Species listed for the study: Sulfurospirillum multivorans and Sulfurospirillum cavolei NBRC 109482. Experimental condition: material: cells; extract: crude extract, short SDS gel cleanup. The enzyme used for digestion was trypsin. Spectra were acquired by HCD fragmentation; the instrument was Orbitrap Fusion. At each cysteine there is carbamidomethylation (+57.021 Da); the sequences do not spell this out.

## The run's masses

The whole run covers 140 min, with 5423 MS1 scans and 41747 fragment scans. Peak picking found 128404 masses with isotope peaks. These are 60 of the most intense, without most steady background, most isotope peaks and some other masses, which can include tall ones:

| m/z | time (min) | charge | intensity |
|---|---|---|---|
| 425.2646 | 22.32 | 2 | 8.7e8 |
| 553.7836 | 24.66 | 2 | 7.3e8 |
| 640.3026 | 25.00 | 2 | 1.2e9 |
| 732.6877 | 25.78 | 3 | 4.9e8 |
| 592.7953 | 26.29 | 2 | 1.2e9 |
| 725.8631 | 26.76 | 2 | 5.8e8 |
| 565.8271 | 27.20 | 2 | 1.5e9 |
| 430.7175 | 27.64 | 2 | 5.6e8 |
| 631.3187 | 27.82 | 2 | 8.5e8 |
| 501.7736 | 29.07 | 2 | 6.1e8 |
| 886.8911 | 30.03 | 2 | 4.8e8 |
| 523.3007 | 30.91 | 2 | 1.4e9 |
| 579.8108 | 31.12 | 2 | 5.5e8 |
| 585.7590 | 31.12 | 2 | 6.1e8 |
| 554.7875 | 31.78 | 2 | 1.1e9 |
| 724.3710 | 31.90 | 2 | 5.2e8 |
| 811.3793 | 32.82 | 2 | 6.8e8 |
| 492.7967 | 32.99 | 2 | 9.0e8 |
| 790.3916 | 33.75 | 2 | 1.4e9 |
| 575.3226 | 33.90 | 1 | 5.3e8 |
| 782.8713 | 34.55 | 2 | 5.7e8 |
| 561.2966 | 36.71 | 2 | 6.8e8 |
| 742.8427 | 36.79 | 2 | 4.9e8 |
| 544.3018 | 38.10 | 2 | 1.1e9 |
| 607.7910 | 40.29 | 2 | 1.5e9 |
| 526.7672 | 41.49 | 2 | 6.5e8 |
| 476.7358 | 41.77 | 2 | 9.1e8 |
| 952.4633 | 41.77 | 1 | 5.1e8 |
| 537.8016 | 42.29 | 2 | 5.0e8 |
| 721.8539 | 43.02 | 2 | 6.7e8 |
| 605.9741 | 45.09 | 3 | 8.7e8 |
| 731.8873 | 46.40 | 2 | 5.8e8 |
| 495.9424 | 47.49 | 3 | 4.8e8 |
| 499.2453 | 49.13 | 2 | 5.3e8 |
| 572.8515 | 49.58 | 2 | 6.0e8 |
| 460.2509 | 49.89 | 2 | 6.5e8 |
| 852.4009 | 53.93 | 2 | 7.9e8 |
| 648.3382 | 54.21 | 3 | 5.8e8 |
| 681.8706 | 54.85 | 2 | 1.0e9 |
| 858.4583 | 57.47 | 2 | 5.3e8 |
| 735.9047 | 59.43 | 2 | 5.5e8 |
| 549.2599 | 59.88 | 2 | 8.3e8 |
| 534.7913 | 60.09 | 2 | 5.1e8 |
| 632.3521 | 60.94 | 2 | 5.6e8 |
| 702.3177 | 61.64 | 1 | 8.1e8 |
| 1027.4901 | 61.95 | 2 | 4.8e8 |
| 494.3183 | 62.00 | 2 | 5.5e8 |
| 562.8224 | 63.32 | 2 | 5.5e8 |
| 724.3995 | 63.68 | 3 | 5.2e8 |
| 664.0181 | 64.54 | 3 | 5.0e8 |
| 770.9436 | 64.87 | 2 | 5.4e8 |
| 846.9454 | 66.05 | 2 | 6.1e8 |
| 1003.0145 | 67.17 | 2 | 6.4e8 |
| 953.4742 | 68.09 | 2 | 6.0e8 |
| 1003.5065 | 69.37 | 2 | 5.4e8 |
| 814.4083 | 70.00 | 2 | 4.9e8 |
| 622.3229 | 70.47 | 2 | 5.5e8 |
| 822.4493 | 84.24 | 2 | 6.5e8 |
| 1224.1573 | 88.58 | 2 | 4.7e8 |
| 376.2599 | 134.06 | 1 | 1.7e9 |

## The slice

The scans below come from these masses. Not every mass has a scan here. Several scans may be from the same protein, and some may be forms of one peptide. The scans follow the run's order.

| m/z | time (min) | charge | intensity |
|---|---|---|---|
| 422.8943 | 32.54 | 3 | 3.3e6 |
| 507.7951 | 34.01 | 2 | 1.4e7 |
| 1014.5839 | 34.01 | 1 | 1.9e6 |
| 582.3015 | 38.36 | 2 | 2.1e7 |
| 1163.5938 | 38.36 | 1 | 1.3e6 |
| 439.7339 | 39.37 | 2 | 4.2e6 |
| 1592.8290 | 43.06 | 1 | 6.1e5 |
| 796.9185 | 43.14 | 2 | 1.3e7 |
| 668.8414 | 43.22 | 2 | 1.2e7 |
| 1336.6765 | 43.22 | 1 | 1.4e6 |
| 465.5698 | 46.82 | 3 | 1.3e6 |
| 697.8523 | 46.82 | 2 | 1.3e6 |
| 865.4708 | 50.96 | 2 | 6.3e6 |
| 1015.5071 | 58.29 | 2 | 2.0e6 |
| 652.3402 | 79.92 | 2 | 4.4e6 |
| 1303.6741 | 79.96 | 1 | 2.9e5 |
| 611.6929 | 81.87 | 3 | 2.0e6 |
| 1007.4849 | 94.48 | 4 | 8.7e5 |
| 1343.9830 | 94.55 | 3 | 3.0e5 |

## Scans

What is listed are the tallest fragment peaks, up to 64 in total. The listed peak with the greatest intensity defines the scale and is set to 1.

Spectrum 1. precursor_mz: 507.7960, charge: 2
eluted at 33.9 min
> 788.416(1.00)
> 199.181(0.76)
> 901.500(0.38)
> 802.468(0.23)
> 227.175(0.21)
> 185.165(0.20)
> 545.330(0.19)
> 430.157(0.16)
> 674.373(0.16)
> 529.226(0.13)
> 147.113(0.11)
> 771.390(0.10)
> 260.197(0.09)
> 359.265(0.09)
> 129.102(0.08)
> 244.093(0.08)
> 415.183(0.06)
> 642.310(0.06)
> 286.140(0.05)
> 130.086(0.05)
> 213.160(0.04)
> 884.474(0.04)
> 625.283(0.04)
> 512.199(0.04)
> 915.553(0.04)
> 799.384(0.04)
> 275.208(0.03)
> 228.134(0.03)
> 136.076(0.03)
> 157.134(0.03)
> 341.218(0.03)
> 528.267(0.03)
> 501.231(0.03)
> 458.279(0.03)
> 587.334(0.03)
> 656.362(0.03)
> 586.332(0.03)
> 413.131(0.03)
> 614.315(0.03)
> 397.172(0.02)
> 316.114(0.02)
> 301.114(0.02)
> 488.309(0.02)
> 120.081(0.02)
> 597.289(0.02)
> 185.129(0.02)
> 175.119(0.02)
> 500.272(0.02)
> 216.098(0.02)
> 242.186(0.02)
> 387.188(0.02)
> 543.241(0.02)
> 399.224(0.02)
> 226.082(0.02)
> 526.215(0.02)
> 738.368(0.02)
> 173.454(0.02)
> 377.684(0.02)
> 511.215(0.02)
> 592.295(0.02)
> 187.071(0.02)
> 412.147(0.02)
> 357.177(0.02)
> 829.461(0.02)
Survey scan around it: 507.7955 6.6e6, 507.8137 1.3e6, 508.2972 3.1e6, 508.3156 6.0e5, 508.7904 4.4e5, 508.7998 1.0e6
Possible identities:
1. ILNEGEVIK [0.99]
From: DNA-3-methyladenine glycosylase (tag, A0AA86AQ79)
Fragment assignments: 129.10 (y1-H2O) | 130.09 (y1-NH3) | 147.11 (y1) | 185.17 (internal VI-CO) | 187.07 (internal EG) | 199.18 (a2) | 213.16 (internal VI) | 216.10 (internal NE-CO) | 226.08 (internal NE-H2O) | 227.18 (b2) | 228.13 (internal LN) | 242.19 (y2-H2O) | 244.09 (internal NE) | 260.20 (y2) | 286.14 (internal GEV) | 301.11 (internal NEG) | 316.11 (internal EGE) | 341.22 (b3) | 357.18 (internal LNE) | 359.27 (y3) | 399.22 (internal GEVI) | 415.18 (internal EGEV) | 430.16 (internal NEGE) | 488.31 (y4) | 545.33 (y5) | 656.36 (y6-H2O) | 674.37 (y6) | 738.37 (b7-NH3) | 771.39 (y7-NH3) | 788.42 (y7) | 884.47 (y8-NH3) | 901.50 (y8)

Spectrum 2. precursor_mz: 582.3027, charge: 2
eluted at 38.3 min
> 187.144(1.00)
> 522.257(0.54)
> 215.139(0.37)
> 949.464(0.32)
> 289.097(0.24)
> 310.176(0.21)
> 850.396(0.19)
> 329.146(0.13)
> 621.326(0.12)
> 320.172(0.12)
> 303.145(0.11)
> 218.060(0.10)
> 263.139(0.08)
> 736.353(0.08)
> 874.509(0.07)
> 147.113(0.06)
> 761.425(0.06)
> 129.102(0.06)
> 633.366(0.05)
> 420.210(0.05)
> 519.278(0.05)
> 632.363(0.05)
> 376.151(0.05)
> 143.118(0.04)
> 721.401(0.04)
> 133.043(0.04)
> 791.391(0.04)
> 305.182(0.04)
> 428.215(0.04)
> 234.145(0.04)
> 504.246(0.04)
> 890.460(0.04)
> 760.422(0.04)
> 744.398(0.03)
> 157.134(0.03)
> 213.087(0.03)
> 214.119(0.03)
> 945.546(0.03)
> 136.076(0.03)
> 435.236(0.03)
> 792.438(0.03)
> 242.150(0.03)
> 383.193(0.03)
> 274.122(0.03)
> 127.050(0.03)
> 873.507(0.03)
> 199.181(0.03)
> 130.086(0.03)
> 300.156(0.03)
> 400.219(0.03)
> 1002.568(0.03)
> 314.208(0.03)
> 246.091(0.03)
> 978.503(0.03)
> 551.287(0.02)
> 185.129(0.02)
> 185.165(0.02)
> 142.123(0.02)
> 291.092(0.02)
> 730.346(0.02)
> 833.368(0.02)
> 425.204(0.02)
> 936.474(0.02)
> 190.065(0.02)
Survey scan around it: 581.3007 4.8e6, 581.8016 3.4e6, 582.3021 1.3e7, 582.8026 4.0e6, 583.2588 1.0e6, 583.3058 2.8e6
Possible identities:
1. TIVNDVPDYK [0.99]
From: DNA-3-methyladenine glycosylase (tag, A0AA86AQ79)
Fragment assignments: 129.10 (y1-H2O) | 130.09 (y1-NH3) | 136.08 (immonium Y) | 147.11 (y1) | 187.14 (a2) | 213.09 (internal PD) | 214.12 (internal VN) | 215.14 (b2) | 310.18 (y2) | 314.21 (b3) | 329.15 (internal VND) | 376.15 (internal PDY) | 425.20 (y3) | 428.22 (internal VNDV) | 504.25 (y4-H2O) | 522.26 (y4) | 621.33 (y5) | 736.35 (y6) | 833.37 (y7-NH3) | 850.40 (y7) | 949.46 (y8)

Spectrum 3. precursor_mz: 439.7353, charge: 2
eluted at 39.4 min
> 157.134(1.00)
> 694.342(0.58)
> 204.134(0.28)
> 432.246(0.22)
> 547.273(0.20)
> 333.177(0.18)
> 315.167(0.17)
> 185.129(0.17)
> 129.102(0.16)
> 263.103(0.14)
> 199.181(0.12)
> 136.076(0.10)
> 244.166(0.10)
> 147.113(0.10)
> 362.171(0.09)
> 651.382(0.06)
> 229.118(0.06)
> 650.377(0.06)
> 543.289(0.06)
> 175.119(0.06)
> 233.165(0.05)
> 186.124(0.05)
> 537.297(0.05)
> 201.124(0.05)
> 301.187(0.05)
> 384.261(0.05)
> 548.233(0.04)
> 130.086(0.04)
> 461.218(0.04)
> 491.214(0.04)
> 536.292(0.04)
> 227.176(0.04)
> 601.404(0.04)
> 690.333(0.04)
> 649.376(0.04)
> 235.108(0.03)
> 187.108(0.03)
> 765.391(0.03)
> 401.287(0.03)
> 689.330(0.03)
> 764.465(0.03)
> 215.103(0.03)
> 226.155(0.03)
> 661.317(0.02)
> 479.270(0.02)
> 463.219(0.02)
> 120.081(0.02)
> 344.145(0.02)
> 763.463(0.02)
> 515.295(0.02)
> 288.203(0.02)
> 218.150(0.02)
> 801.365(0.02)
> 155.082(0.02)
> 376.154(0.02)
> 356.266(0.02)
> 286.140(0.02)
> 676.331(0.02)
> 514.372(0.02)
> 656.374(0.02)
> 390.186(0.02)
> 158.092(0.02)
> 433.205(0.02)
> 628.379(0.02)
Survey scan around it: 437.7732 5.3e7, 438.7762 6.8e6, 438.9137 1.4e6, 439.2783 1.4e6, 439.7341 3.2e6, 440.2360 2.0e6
Possible identities:
1. AIFDVEGK [0.99]
From: ATP/GTP binding protein (SMUL_0882, A0AA86AKJ8)
Fragment assignments: 120.08 (immonium F) | 129.10 (y1-H2O) | 130.09 (y1-NH3) | 147.11 (y1) | 157.13 (a2) | 185.13 (b2) | 186.12 (y2-H2O) | 187.11 (y2-NH3) | 201.12 (internal VE-CO) | 204.13 (y2) | 215.10 (internal DV) | 229.12 (internal VE) | 235.11 (internal FD-CO) | 263.10 (internal FD) | 286.14 (internal VEG) | 315.17 (y3-H2O) | 333.18 (y3) | 344.15 (internal DVE) | 362.17 (internal FDV) | 432.25 (y4) | 491.21 (internal FDVE) | 547.27 (y5) | 676.33 (y6-H2O) | 694.34 (y6)

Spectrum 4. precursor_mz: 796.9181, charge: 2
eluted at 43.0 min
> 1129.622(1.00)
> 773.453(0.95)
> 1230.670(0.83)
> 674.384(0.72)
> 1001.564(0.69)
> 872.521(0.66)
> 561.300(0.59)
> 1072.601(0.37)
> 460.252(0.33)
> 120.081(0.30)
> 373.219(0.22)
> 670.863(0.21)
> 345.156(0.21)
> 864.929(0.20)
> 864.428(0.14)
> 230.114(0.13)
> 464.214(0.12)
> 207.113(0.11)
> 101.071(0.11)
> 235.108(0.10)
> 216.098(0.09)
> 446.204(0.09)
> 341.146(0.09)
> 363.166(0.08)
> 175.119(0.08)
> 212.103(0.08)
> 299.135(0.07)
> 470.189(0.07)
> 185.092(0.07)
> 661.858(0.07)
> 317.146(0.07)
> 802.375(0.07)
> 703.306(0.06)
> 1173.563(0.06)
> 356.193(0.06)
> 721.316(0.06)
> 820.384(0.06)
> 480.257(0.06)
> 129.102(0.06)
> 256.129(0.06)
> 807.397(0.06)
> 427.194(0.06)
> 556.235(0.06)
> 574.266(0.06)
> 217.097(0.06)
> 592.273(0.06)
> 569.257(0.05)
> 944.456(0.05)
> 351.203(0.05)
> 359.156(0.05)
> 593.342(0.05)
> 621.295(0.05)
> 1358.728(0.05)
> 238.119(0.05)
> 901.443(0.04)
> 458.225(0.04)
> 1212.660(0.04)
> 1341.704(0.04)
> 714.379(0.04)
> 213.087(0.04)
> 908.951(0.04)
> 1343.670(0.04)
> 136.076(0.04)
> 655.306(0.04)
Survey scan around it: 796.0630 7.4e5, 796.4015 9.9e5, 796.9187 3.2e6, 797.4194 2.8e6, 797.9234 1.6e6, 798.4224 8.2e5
Possible identities:
1. FSQTGAEVVITSPTR [0.99]
From: ATP/GTP binding protein (SMUL_0882, A0AA86AKJ8)
Fragment assignments: 101.07 (immonium Q) | 120.08 (immonium F) | 175.12 (y1) | 185.09 (internal SP) | 207.11 (a2) | 212.10 (internal QT-H2O) | 216.10 (internal SQ) | 217.10 (b2-H2O) | 230.11 (internal QT) | 235.11 (b2) | 299.14 (internal SQT-H2O) | 317.15 (internal SQT) | 345.16 (b3-H2O) | 356.19 (y3-NH3) | 359.16 (internal TGAE) | 363.17 (b3) | 373.22 (y3) | 446.20 (b4-H2O) | 460.25 (y4) | 464.21 (b4) | 561.30 (y5) | 574.27 (b6-H2O) | 592.27 (b6) | 670.86 (y13-H2O^2) | 674.38 (y6) | 703.31 (b7-H2O) | 714.38 (y14-H2O^2) | 721.32 (b7) | 773.45 (y7) | 802.38 (b8-H2O) | 820.38 (b8) | 872.52 (y8) | 901.44 (b9-H2O) | 1001.56 (y9) | 1072.60 (y10) | 1129.62 (y11) | 1212.66 (y12-H2O) | 1230.67 (y12) | 1341.70 (y13-NH3) | 1358.73 (y13)

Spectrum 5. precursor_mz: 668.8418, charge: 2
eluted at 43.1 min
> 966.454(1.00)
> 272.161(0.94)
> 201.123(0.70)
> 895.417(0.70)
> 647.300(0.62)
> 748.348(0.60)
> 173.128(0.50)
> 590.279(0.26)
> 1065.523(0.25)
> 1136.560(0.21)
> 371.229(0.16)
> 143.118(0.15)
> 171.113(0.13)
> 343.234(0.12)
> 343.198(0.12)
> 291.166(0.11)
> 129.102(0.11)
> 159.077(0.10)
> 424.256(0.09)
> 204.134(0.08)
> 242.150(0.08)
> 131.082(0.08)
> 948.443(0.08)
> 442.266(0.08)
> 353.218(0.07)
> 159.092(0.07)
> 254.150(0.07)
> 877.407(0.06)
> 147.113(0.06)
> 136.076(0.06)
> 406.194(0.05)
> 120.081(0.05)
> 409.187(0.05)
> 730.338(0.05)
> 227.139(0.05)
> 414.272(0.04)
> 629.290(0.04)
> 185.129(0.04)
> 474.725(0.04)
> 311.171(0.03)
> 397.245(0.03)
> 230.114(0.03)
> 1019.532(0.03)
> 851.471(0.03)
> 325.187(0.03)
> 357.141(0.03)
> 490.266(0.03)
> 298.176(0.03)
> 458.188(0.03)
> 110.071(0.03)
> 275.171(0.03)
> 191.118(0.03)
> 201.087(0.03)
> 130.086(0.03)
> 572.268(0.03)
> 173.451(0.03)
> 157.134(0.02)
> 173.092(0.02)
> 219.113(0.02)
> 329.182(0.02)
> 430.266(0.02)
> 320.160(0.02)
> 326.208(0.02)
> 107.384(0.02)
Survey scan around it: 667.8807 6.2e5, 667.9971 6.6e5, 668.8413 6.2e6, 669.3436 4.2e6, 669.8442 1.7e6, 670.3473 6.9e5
Possible identities:
1. SLAVAFTGPSDSGK [0.99]
From: ATP/GTP binding protein (SMUL_0882, A0AA86AKJ8)
Fragment assignments: 120.08 (immonium F) | 129.10 (y1-H2O) | 130.09 (y1-NH3) | 131.08 (internal TG-CO) | 143.12 (internal AV-CO) | 147.11 (y1) | 157.13 (internal LA-CO) | 159.08 (internal TG) | 171.11 (internal AV) | 173.13 (a2) | 185.13 (internal LA) | 191.12 (internal AF-CO) | 201.12 (b2) | 204.13 (y2) | 219.11 (internal AF) | 242.15 (internal AVA) | 254.15 (b3-H2O) | 272.16 (b3) | 291.17 (y3) | 320.16 (internal AFT) | 343.23 (a4) | 353.22 (b4-H2O) | 357.14 (internal GPSD) | 371.23 (b4) | 406.19 (y4) | 414.27 (a5) | 424.26 (b5-H2O) | 442.27 (b5) | 474.73 (y10-H2O^2) | 572.27 (y6-H2O) | 590.28 (y6) | 629.29 (y7-H2O) | 647.30 (y7) | 730.34 (y8-H2O) | 748.35 (y8) | 877.41 (y9-H2O) | 895.42 (y9) | 948.44 (y10-H2O) | 966.45 (y10) | 1065.52 (y11) | 1136.56 (y12)

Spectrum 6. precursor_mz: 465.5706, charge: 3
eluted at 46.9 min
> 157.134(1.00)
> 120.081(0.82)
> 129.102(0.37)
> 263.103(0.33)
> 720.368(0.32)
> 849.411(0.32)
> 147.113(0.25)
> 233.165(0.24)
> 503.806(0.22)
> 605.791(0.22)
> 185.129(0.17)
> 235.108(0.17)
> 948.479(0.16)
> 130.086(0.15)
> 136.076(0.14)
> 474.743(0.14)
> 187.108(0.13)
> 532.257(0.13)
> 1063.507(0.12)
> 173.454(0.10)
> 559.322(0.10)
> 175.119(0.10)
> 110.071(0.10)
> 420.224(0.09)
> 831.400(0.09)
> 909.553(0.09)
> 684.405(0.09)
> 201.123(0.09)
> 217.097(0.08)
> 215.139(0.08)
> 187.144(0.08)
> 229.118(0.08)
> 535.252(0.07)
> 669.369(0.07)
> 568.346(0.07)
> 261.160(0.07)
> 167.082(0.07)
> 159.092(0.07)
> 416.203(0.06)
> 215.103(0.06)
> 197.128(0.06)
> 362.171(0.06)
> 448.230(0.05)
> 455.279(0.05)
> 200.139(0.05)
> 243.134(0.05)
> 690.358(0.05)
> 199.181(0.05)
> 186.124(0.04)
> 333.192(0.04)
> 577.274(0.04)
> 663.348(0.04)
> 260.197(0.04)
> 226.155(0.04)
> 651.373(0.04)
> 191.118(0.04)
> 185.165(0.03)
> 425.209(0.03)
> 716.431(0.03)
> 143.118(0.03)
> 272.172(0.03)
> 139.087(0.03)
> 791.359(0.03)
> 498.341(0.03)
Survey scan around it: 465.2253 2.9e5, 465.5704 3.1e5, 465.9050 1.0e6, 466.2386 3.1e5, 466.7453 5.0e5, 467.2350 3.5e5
Relative to scan 3, the neutral mass is about 516.23 Da heavier. Recurring here: that scan's b2 and y1. Moved by the same mass: scan 3's y2 to 720.37 (y6 here), y3 to 849.41 (y7 here), y4 to 948.48 (y8 here), y5 to 1063.51 (y9 here).
Possible identities:
1. AIFDVEGKDSWK [0.99]
From: ATP/GTP binding protein (SMUL_0882, A0AA86AKJ8)
Fragment assignments: 120.08 (immonium F) | 129.10 (y1-H2O) | 130.09 (y1-NH3) | 147.11 (y1) | 157.13 (a2) | 159.09 (immonium W) | 185.13 (b2) | 186.12 (internal GK) | 187.11 (internal DV-CO) | 201.12 (internal VE-CO) | 215.10 (internal DV) | 229.12 (internal VE) | 233.17 (internal IF-CO) | 235.11 (internal FD-CO) | 261.16 (internal IF) | 263.10 (internal FD) | 333.19 (y2) | 362.17 (internal FDV) | 416.20 (y7-H2O^2) | 420.22 (y3) | 425.21 (y7^2) | 474.74 (y8^2) | 532.26 (y9^2) | 535.25 (y4) | 605.79 (y10^2) | 663.35 (y5) | 720.37 (y6) | 831.40 (y7-H2O) | 849.41 (y7) | 948.48 (y8) | 1063.51 (y9)

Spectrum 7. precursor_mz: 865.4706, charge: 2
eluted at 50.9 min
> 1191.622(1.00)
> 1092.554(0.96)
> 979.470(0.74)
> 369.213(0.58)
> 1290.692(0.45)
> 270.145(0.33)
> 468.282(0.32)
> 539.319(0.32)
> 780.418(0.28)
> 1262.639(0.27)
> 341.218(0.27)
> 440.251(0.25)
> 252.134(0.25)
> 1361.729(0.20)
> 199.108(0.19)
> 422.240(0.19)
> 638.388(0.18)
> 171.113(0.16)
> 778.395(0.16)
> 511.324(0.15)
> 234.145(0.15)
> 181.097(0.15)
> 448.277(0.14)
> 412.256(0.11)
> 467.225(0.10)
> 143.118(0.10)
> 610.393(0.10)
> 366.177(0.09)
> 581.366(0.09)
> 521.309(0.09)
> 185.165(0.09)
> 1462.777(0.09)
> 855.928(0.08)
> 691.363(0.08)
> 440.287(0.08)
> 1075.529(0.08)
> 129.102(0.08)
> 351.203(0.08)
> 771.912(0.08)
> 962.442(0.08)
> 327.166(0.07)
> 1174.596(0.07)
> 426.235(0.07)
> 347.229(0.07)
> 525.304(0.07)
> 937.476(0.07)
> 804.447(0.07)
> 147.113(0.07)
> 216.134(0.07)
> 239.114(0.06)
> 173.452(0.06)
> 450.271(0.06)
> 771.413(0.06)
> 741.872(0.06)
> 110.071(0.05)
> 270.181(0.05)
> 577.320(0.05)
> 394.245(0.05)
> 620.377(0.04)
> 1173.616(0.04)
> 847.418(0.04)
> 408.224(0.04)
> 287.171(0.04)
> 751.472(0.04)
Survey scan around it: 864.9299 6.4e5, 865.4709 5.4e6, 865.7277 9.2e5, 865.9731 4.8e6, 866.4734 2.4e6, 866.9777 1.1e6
Possible identities:
1. GLPTAVVINSSNETLSK [0.99]
From: Glycerol-3-phosphate dehydrogenase [NAD(P)+] (gpsA, A0AA86DZN4)
Fragment assignments: 129.10 (y1-H2O) | 143.12 (a2) | 147.11 (y1) | 171.11 (b2) | 181.10 (internal PT-H2O) | 199.11 (internal PT) | 216.13 (y2-H2O) | 234.15 (y2) | 252.13 (internal PTA-H2O) | 270.15 (internal PTA) | 270.18 (internal AVV) | 341.22 (a4) | 347.23 (y3) | 351.20 (b4-H2O) | 369.21 (b4) | 412.26 (a5) | 422.24 (b5-H2O) | 440.25 (b5) | 448.28 (y4) | 468.28 (internal PTAVV) | 511.32 (a6) | 521.31 (b6-H2O) | 539.32 (b6) | 577.32 (y5) | 581.37 (internal PTAVVI) | 610.39 (a7) | 620.38 (b7-H2O) | 638.39 (b7) | 691.36 (y6) | 751.47 (b8) | 771.41 (y15-H2O^2) | 771.91 (y15-NH3^2) | 778.40 (y7) | 780.42 (y15^2) | 847.42 (y8-H2O) | 962.44 (y9-NH3) | 979.47 (y9) | 1075.53 (y10-NH3) | 1092.55 (y10) | 1173.62 (y11-H2O) | 1174.60 (y11-NH3) | 1191.62 (y11) | 1290.69 (y12) | 1361.73 (y13) | 1462.78 (y14)
Apparently also in the isolation window: IDHTPIDGYVTDLNR (2+), giving 366.18 (b3) | 467.23 (b4) | 937.48 (y8) | 1262.64 (y11)

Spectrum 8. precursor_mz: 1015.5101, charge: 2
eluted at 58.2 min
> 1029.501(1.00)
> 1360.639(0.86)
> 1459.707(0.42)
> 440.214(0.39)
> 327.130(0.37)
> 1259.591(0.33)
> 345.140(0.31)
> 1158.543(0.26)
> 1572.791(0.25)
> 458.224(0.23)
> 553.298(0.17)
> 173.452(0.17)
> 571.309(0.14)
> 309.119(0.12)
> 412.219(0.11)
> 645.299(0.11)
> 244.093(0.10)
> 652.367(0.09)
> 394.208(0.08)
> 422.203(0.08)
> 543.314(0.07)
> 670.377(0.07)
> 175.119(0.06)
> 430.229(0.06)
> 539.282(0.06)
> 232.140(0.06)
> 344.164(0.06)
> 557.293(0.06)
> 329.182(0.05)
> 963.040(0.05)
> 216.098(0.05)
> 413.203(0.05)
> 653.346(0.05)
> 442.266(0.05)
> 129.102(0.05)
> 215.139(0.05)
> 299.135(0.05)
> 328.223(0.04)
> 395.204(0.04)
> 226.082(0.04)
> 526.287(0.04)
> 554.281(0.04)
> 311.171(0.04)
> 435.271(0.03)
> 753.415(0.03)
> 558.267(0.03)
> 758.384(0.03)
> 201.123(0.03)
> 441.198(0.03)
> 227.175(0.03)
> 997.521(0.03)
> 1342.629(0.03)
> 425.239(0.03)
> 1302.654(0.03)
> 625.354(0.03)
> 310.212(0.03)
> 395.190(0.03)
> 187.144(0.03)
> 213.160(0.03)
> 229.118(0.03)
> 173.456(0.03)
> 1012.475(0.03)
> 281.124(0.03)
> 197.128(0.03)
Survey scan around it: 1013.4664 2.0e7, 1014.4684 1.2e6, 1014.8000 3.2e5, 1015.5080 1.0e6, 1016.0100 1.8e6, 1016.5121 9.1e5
Possible identities:
1. ENTILVTTEPSSISYYGR [0.99]
From: Glycosyltransferase (SMUL_2496, A0AA86AN69)
Fragment assignments: 175.12 (y1) | 187.14 (internal TI-CO) | 197.13 (internal TI-H2O) | 201.12 (internal VT) | 213.16 (internal LV) | 215.14 (internal TI) | 216.10 (a2) | 226.08 (b2-H2O) | 227.18 (internal IL) | 232.14 (y2) | 244.09 (b2) | 310.21 (internal TIL-H2O) | 311.17 (internal NTI-H2O) | 327.13 (b3-H2O) | 328.22 (internal TIL) | 329.18 (internal NTI) | 345.14 (b3) | 395.20 (y3) | 430.23 (a4) | 440.21 (b4-H2O) | 441.20 (b4-NH3) | 442.27 (internal NTIL) | 458.22 (b4) | 543.31 (a5) | 553.30 (b5-H2O) | 554.28 (b5-NH3) | 558.27 (y4) | 571.31 (b5) | 645.30 (y5) | 652.37 (b6-H2O) | 653.35 (b6-NH3) | 670.38 (b6) | 753.42 (b7-H2O) | 758.38 (y6) | 1012.48 (y9-NH3) | 1029.50 (y9) | 1158.54 (y10) | 1259.59 (y11) | 1342.63 (y12-H2O) | 1360.64 (y12) | 1459.71 (y13) | 1572.79 (y14)

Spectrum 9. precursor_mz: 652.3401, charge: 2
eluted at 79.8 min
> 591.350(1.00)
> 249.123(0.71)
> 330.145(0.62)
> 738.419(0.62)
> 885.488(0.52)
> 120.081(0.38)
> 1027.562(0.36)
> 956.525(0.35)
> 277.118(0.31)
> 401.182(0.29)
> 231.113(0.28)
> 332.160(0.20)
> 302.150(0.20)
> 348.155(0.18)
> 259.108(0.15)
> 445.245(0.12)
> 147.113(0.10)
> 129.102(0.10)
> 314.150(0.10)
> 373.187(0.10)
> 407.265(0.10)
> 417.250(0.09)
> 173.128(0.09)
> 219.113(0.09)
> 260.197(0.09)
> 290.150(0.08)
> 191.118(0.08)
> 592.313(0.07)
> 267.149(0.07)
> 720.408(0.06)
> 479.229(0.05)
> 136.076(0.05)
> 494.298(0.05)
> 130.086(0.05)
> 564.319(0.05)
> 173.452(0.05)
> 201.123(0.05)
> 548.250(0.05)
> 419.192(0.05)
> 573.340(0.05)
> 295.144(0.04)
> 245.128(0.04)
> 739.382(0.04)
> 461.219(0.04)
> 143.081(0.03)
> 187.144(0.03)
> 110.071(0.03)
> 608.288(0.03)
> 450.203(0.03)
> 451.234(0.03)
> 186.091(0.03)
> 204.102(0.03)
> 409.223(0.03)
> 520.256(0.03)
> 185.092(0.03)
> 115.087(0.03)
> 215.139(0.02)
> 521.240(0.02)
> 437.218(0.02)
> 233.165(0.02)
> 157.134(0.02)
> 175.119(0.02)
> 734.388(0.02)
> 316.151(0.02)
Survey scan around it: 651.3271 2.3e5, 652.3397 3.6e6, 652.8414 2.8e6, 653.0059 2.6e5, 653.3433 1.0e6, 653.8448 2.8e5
Possible identities:
1. EFAAFFPSFIK [0.99]
From: Glycerol-3-phosphate dehydrogenase [NAD(P)+] (gpsA, A0AA86DZN4)
Fragment assignments: 115.09 (internal AA-CO) | 120.08 (immonium F) | 129.10 (y1-H2O) | 130.09 (y1-NH3) | 143.08 (internal AA) | 147.11 (y1) | 185.09 (internal PS) | 191.12 (internal FA-CO) | 219.11 (internal FA) | 245.13 (internal FP) | 249.12 (a2) | 259.11 (b2-H2O) | 260.20 (y2) | 267.15 (internal FF-CO) | 277.12 (b2) | 290.15 (internal FAA) | 295.14 (internal FF) | 314.15 (internal FPS-H2O) | 330.15 (b3-H2O) | 332.16 (internal FPS) | 348.16 (b3) | 401.18 (b4-H2O) | 407.27 (y3) | 419.19 (b4) | 437.22 (internal FAAF) | 445.25 (internal PSFI) | 479.23 (internal FFPS) | 494.30 (y4) | 548.25 (b5-H2O) | 573.34 (y5-H2O) | 591.35 (y5) | 720.41 (y6-H2O) | 738.42 (y6) | 885.49 (y7) | 956.53 (y8) | 1027.56 (y9)

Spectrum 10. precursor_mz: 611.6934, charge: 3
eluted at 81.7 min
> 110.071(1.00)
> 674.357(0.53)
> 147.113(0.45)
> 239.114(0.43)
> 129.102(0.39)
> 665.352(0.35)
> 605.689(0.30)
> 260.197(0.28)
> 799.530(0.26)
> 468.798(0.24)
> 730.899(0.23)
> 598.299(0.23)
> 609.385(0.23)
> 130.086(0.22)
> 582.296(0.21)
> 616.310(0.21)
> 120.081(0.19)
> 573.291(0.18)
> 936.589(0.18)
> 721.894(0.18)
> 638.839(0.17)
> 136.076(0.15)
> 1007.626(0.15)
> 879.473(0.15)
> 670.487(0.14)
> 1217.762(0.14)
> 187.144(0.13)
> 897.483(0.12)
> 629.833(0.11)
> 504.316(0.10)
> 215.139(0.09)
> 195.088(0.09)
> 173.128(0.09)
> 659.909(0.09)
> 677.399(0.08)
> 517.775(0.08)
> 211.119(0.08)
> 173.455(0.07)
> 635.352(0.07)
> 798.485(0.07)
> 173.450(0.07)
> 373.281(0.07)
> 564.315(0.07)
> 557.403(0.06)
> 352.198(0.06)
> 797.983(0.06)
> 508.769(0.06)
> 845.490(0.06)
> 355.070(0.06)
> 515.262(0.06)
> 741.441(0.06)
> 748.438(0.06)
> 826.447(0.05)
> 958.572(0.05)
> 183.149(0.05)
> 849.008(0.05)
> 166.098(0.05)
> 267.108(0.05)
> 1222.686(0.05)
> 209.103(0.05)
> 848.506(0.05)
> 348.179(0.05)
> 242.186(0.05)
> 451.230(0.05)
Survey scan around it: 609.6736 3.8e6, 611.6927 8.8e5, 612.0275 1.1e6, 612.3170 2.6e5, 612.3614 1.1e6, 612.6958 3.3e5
Possible identities:
1. HTIYTPIAHEIALILK [0.99]
From: Glycerol-3-phosphate dehydrogenase [NAD(P)+] (gpsA, A0AA86DZN4)
Fragment assignments: 110.07 (immonium H) | 129.10 (y1-H2O) | 130.09 (y1-NH3) | 136.08 (immonium Y) | 147.11 (y1) | 187.14 (y3^2) | 209.10 (internal AH) | 211.12 (a2) | 215.14 (internal TI) | 239.11 (b2) | 242.19 (y2-H2O) | 260.20 (y2) | 267.11 (internal HE) | 348.18 (b6-H2O^2) | 352.20 (b3) | 373.28 (y3) | 451.23 (internal IAHE) | 468.80 (y8^2) | 504.32 (y9^2) | 508.77 (b9-H2O^2) | 515.26 (b4) | 517.78 (b9^2) | 557.40 (y5) | 573.29 (b10-H2O^2) | 582.30 (b10^2) | 598.30 (b5-H2O) | 605.69 (prec-H2O^3) | 609.39 (y11^2) | 616.31 (b5) | 629.83 (b11-H2O^2) | 638.84 (b11^2) | 659.91 (y12^2) | 665.35 (b12-H2O^2) | 670.49 (y6) | 674.36 (b12^2) | 721.89 (b13-H2O^2) | 730.90 (b13^2) | 741.44 (y13^2) | 797.98 (y14^2) | 798.49 (y14^2+i) | 799.53 (y7) | 826.45 (b7) | 848.51 (y15^2) | 849.01 (y15^2+i) | 879.47 (b8-H2O) | 897.48 (b8) | 936.59 (y8) | 1007.63 (y9) | 1217.76 (y11)

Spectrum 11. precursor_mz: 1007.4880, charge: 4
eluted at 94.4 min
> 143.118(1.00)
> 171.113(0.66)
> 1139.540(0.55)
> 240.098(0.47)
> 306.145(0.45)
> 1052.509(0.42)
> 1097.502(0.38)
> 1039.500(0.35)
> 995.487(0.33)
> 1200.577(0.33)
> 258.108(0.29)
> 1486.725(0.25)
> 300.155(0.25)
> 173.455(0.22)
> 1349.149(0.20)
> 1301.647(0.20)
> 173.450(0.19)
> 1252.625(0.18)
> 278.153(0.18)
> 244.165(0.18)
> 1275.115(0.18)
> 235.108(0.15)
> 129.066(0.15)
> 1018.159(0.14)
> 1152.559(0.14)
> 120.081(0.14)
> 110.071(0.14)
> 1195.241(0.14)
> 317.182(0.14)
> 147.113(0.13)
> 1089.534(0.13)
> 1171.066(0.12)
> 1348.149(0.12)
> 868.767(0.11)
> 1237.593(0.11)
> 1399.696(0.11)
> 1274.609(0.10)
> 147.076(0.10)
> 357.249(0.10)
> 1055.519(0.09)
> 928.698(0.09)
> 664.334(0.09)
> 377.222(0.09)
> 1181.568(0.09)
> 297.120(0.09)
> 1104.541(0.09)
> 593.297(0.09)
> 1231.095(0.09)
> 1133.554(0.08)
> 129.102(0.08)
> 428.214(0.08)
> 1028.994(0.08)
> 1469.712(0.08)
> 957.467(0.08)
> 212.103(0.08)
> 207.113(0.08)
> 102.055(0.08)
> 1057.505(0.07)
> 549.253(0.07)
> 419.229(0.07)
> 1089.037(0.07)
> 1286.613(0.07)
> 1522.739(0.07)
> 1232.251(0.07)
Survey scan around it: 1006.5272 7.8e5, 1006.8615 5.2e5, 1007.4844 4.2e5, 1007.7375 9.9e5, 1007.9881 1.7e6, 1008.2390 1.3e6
Possible identities:
1. GIEQGSGSFLNEIFAHYVPEDHLSFLSGPSFASEVMK [0.99]
From: Glycerol-3-phosphate dehydrogenase [NAD(P)+] (gpsA, A0AA86DZN4)
Fragment assignments: 102.06 (immonium E) | 110.07 (immonium H) | 120.08 (immonium F) | 129.10 (y1-H2O) | 143.12 (a2) | 147.11 (y1) | 171.11 (b2) | 207.11 (internal SF-CO) | 235.11 (internal SF) | 240.10 (internal EQ-H2O) | 258.11 (internal EQ) | 278.15 (y2) | 300.16 (b3) | 306.15 (internal SFA) | 377.22 (y3) | 428.21 (b4) | 593.30 (y5) | 664.33 (y6) | 995.49 (y9) | 1039.50 (y19^2) | 1052.51 (y10) | 1055.52 (y28^3) | 1089.04 (y20^2) | 1089.53 (y20^2+i) | 1104.54 (y29^3) | 1133.55 (y30^3) | 1139.54 (y11) | 1152.56 (y31^3) | 1181.57 (y32^3) | 1200.58 (y33^3) | 1252.63 (y12) | 1274.61 (y23^2) | 1275.12 (y23^2+i) | 1348.15 (y24^2) | 1399.70 (y13) | 1469.71 (y14-NH3) | 1486.73 (y14)

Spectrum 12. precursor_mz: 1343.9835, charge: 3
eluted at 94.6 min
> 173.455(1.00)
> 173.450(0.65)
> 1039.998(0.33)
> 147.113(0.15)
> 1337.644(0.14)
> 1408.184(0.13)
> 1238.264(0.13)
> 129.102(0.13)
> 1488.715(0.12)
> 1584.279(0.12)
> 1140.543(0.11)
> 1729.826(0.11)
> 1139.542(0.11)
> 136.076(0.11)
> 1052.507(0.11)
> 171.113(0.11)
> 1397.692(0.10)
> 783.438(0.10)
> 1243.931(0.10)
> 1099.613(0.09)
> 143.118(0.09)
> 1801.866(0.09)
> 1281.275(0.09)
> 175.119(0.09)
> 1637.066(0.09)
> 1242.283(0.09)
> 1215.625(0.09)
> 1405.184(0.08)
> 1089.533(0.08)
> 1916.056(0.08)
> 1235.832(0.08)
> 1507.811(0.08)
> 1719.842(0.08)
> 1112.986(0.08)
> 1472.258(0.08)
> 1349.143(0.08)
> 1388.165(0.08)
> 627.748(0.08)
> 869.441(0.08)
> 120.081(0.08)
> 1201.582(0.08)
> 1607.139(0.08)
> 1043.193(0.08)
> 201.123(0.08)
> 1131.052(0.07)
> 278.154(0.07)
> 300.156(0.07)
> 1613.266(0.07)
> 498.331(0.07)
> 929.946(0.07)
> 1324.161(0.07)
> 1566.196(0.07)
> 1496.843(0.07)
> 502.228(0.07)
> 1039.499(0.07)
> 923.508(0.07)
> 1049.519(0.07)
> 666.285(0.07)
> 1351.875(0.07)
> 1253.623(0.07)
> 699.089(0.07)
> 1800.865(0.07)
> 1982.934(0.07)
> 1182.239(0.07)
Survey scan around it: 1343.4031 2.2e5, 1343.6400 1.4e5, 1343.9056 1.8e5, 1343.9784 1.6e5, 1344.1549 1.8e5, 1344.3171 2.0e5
Possible identities:
1. GIEQGSGSFLNEIFAHYVPEDHLSFLSGPSFASEVMK isolated at M+3 [0.50]
2. GIEQGSGSFLN(deam)EIFAHYVPEDHLSFLSGPSFASEVMK isolated at M+2 [0.05]
3. none of these [0.45]
Deamidation and a 13C precursor both add about 1 Da.
From: Glycerol-3-phosphate dehydrogenase [NAD(P)+] (gpsA, A0AA86DZN4), if the peptide is right
Fragment assignments for the leading candidate: 120.08 (immonium F) | 129.10 (y1-H2O) | 136.08 (immonium Y) | 143.12 (a2) | 147.11 (y1) | 171.11 (b2) | 278.15 (y2) | 300.16 (b3) | 1039.50 (y19^2) | 1040.00 (y19^2+i) | 1052.51 (y10) | 1139.54 (y11) | 1140.54 (y11+i) | 1388.17 (b25^2) | 1719.84 (y16-NH3)

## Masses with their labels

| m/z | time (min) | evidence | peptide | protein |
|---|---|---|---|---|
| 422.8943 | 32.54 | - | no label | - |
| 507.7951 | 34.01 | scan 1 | ILNEGEVIK | tag |
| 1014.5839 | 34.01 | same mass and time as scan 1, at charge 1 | ILNEGEVIK | tag |
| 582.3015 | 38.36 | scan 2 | TIVNDVPDYK | tag |
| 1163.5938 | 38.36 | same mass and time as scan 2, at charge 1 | TIVNDVPDYK | tag |
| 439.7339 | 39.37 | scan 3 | AIFDVEGK | ATP/GTP binding protein (A0AA86AKJ8) |
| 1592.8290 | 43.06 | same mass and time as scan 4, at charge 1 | FSQTGAEVVITSPTR | ATP/GTP binding protein (A0AA86AKJ8) |
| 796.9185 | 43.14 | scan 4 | FSQTGAEVVITSPTR | ATP/GTP binding protein (A0AA86AKJ8) |
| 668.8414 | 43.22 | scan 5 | SLAVAFTGPSDSGK | ATP/GTP binding protein (A0AA86AKJ8) |
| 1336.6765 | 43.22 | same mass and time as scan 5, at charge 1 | SLAVAFTGPSDSGK | ATP/GTP binding protein (A0AA86AKJ8) |
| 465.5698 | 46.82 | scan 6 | AIFDVEGKDSWK | ATP/GTP binding protein (A0AA86AKJ8) |
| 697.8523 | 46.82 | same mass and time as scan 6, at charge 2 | AIFDVEGKDSWK | ATP/GTP binding protein (A0AA86AKJ8) |
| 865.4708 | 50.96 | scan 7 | GLPTAVVINSSNETLSK | gpsA |
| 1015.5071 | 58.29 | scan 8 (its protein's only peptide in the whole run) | ENTILVTTEPSSISYYGR | Glycosyltransferase (A0AA86AN69) (rests on one peptide) |
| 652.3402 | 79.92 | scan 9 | EFAAFFPSFIK | gpsA |
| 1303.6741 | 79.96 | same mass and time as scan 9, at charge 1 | EFAAFFPSFIK | gpsA |
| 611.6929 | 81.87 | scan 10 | HTIYTPIAHEIALILK | gpsA |
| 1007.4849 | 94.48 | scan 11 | GIEQGSGSFLNEIFAHYVPEDHLSFLSGPSFASEVMK | gpsA |
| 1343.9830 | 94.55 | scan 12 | GIEQGSGSFLNEIFAHYVPEDHLSFLSGPSFASEVMK isolated at M+3 (uncertain) | gpsA, if the peptide is right |

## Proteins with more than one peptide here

- Scans 1 and 2: 2 peptides of DNA-3-methyladenine glycosylase (tag, A0AA86AQ79). These scans cover residues 84-92 and 129-138 of its 187 residues.
- Scans 3, 4, 5 and 6: 4 peptides of ATP/GTP binding protein (SMUL_0882, A0AA86AKJ8). These scans cover residues 3-16 and 44-70 of its 165 residues.
- Scans 7, 9, 10 and 11: 4 peptides of Glycerol-3-phosphate dehydrogenase [NAD(P)+] (gpsA, A0AA86DZN4). These scans cover residues 84-148 and 270-285 of its 299 residues. Scan 12 may belong here too.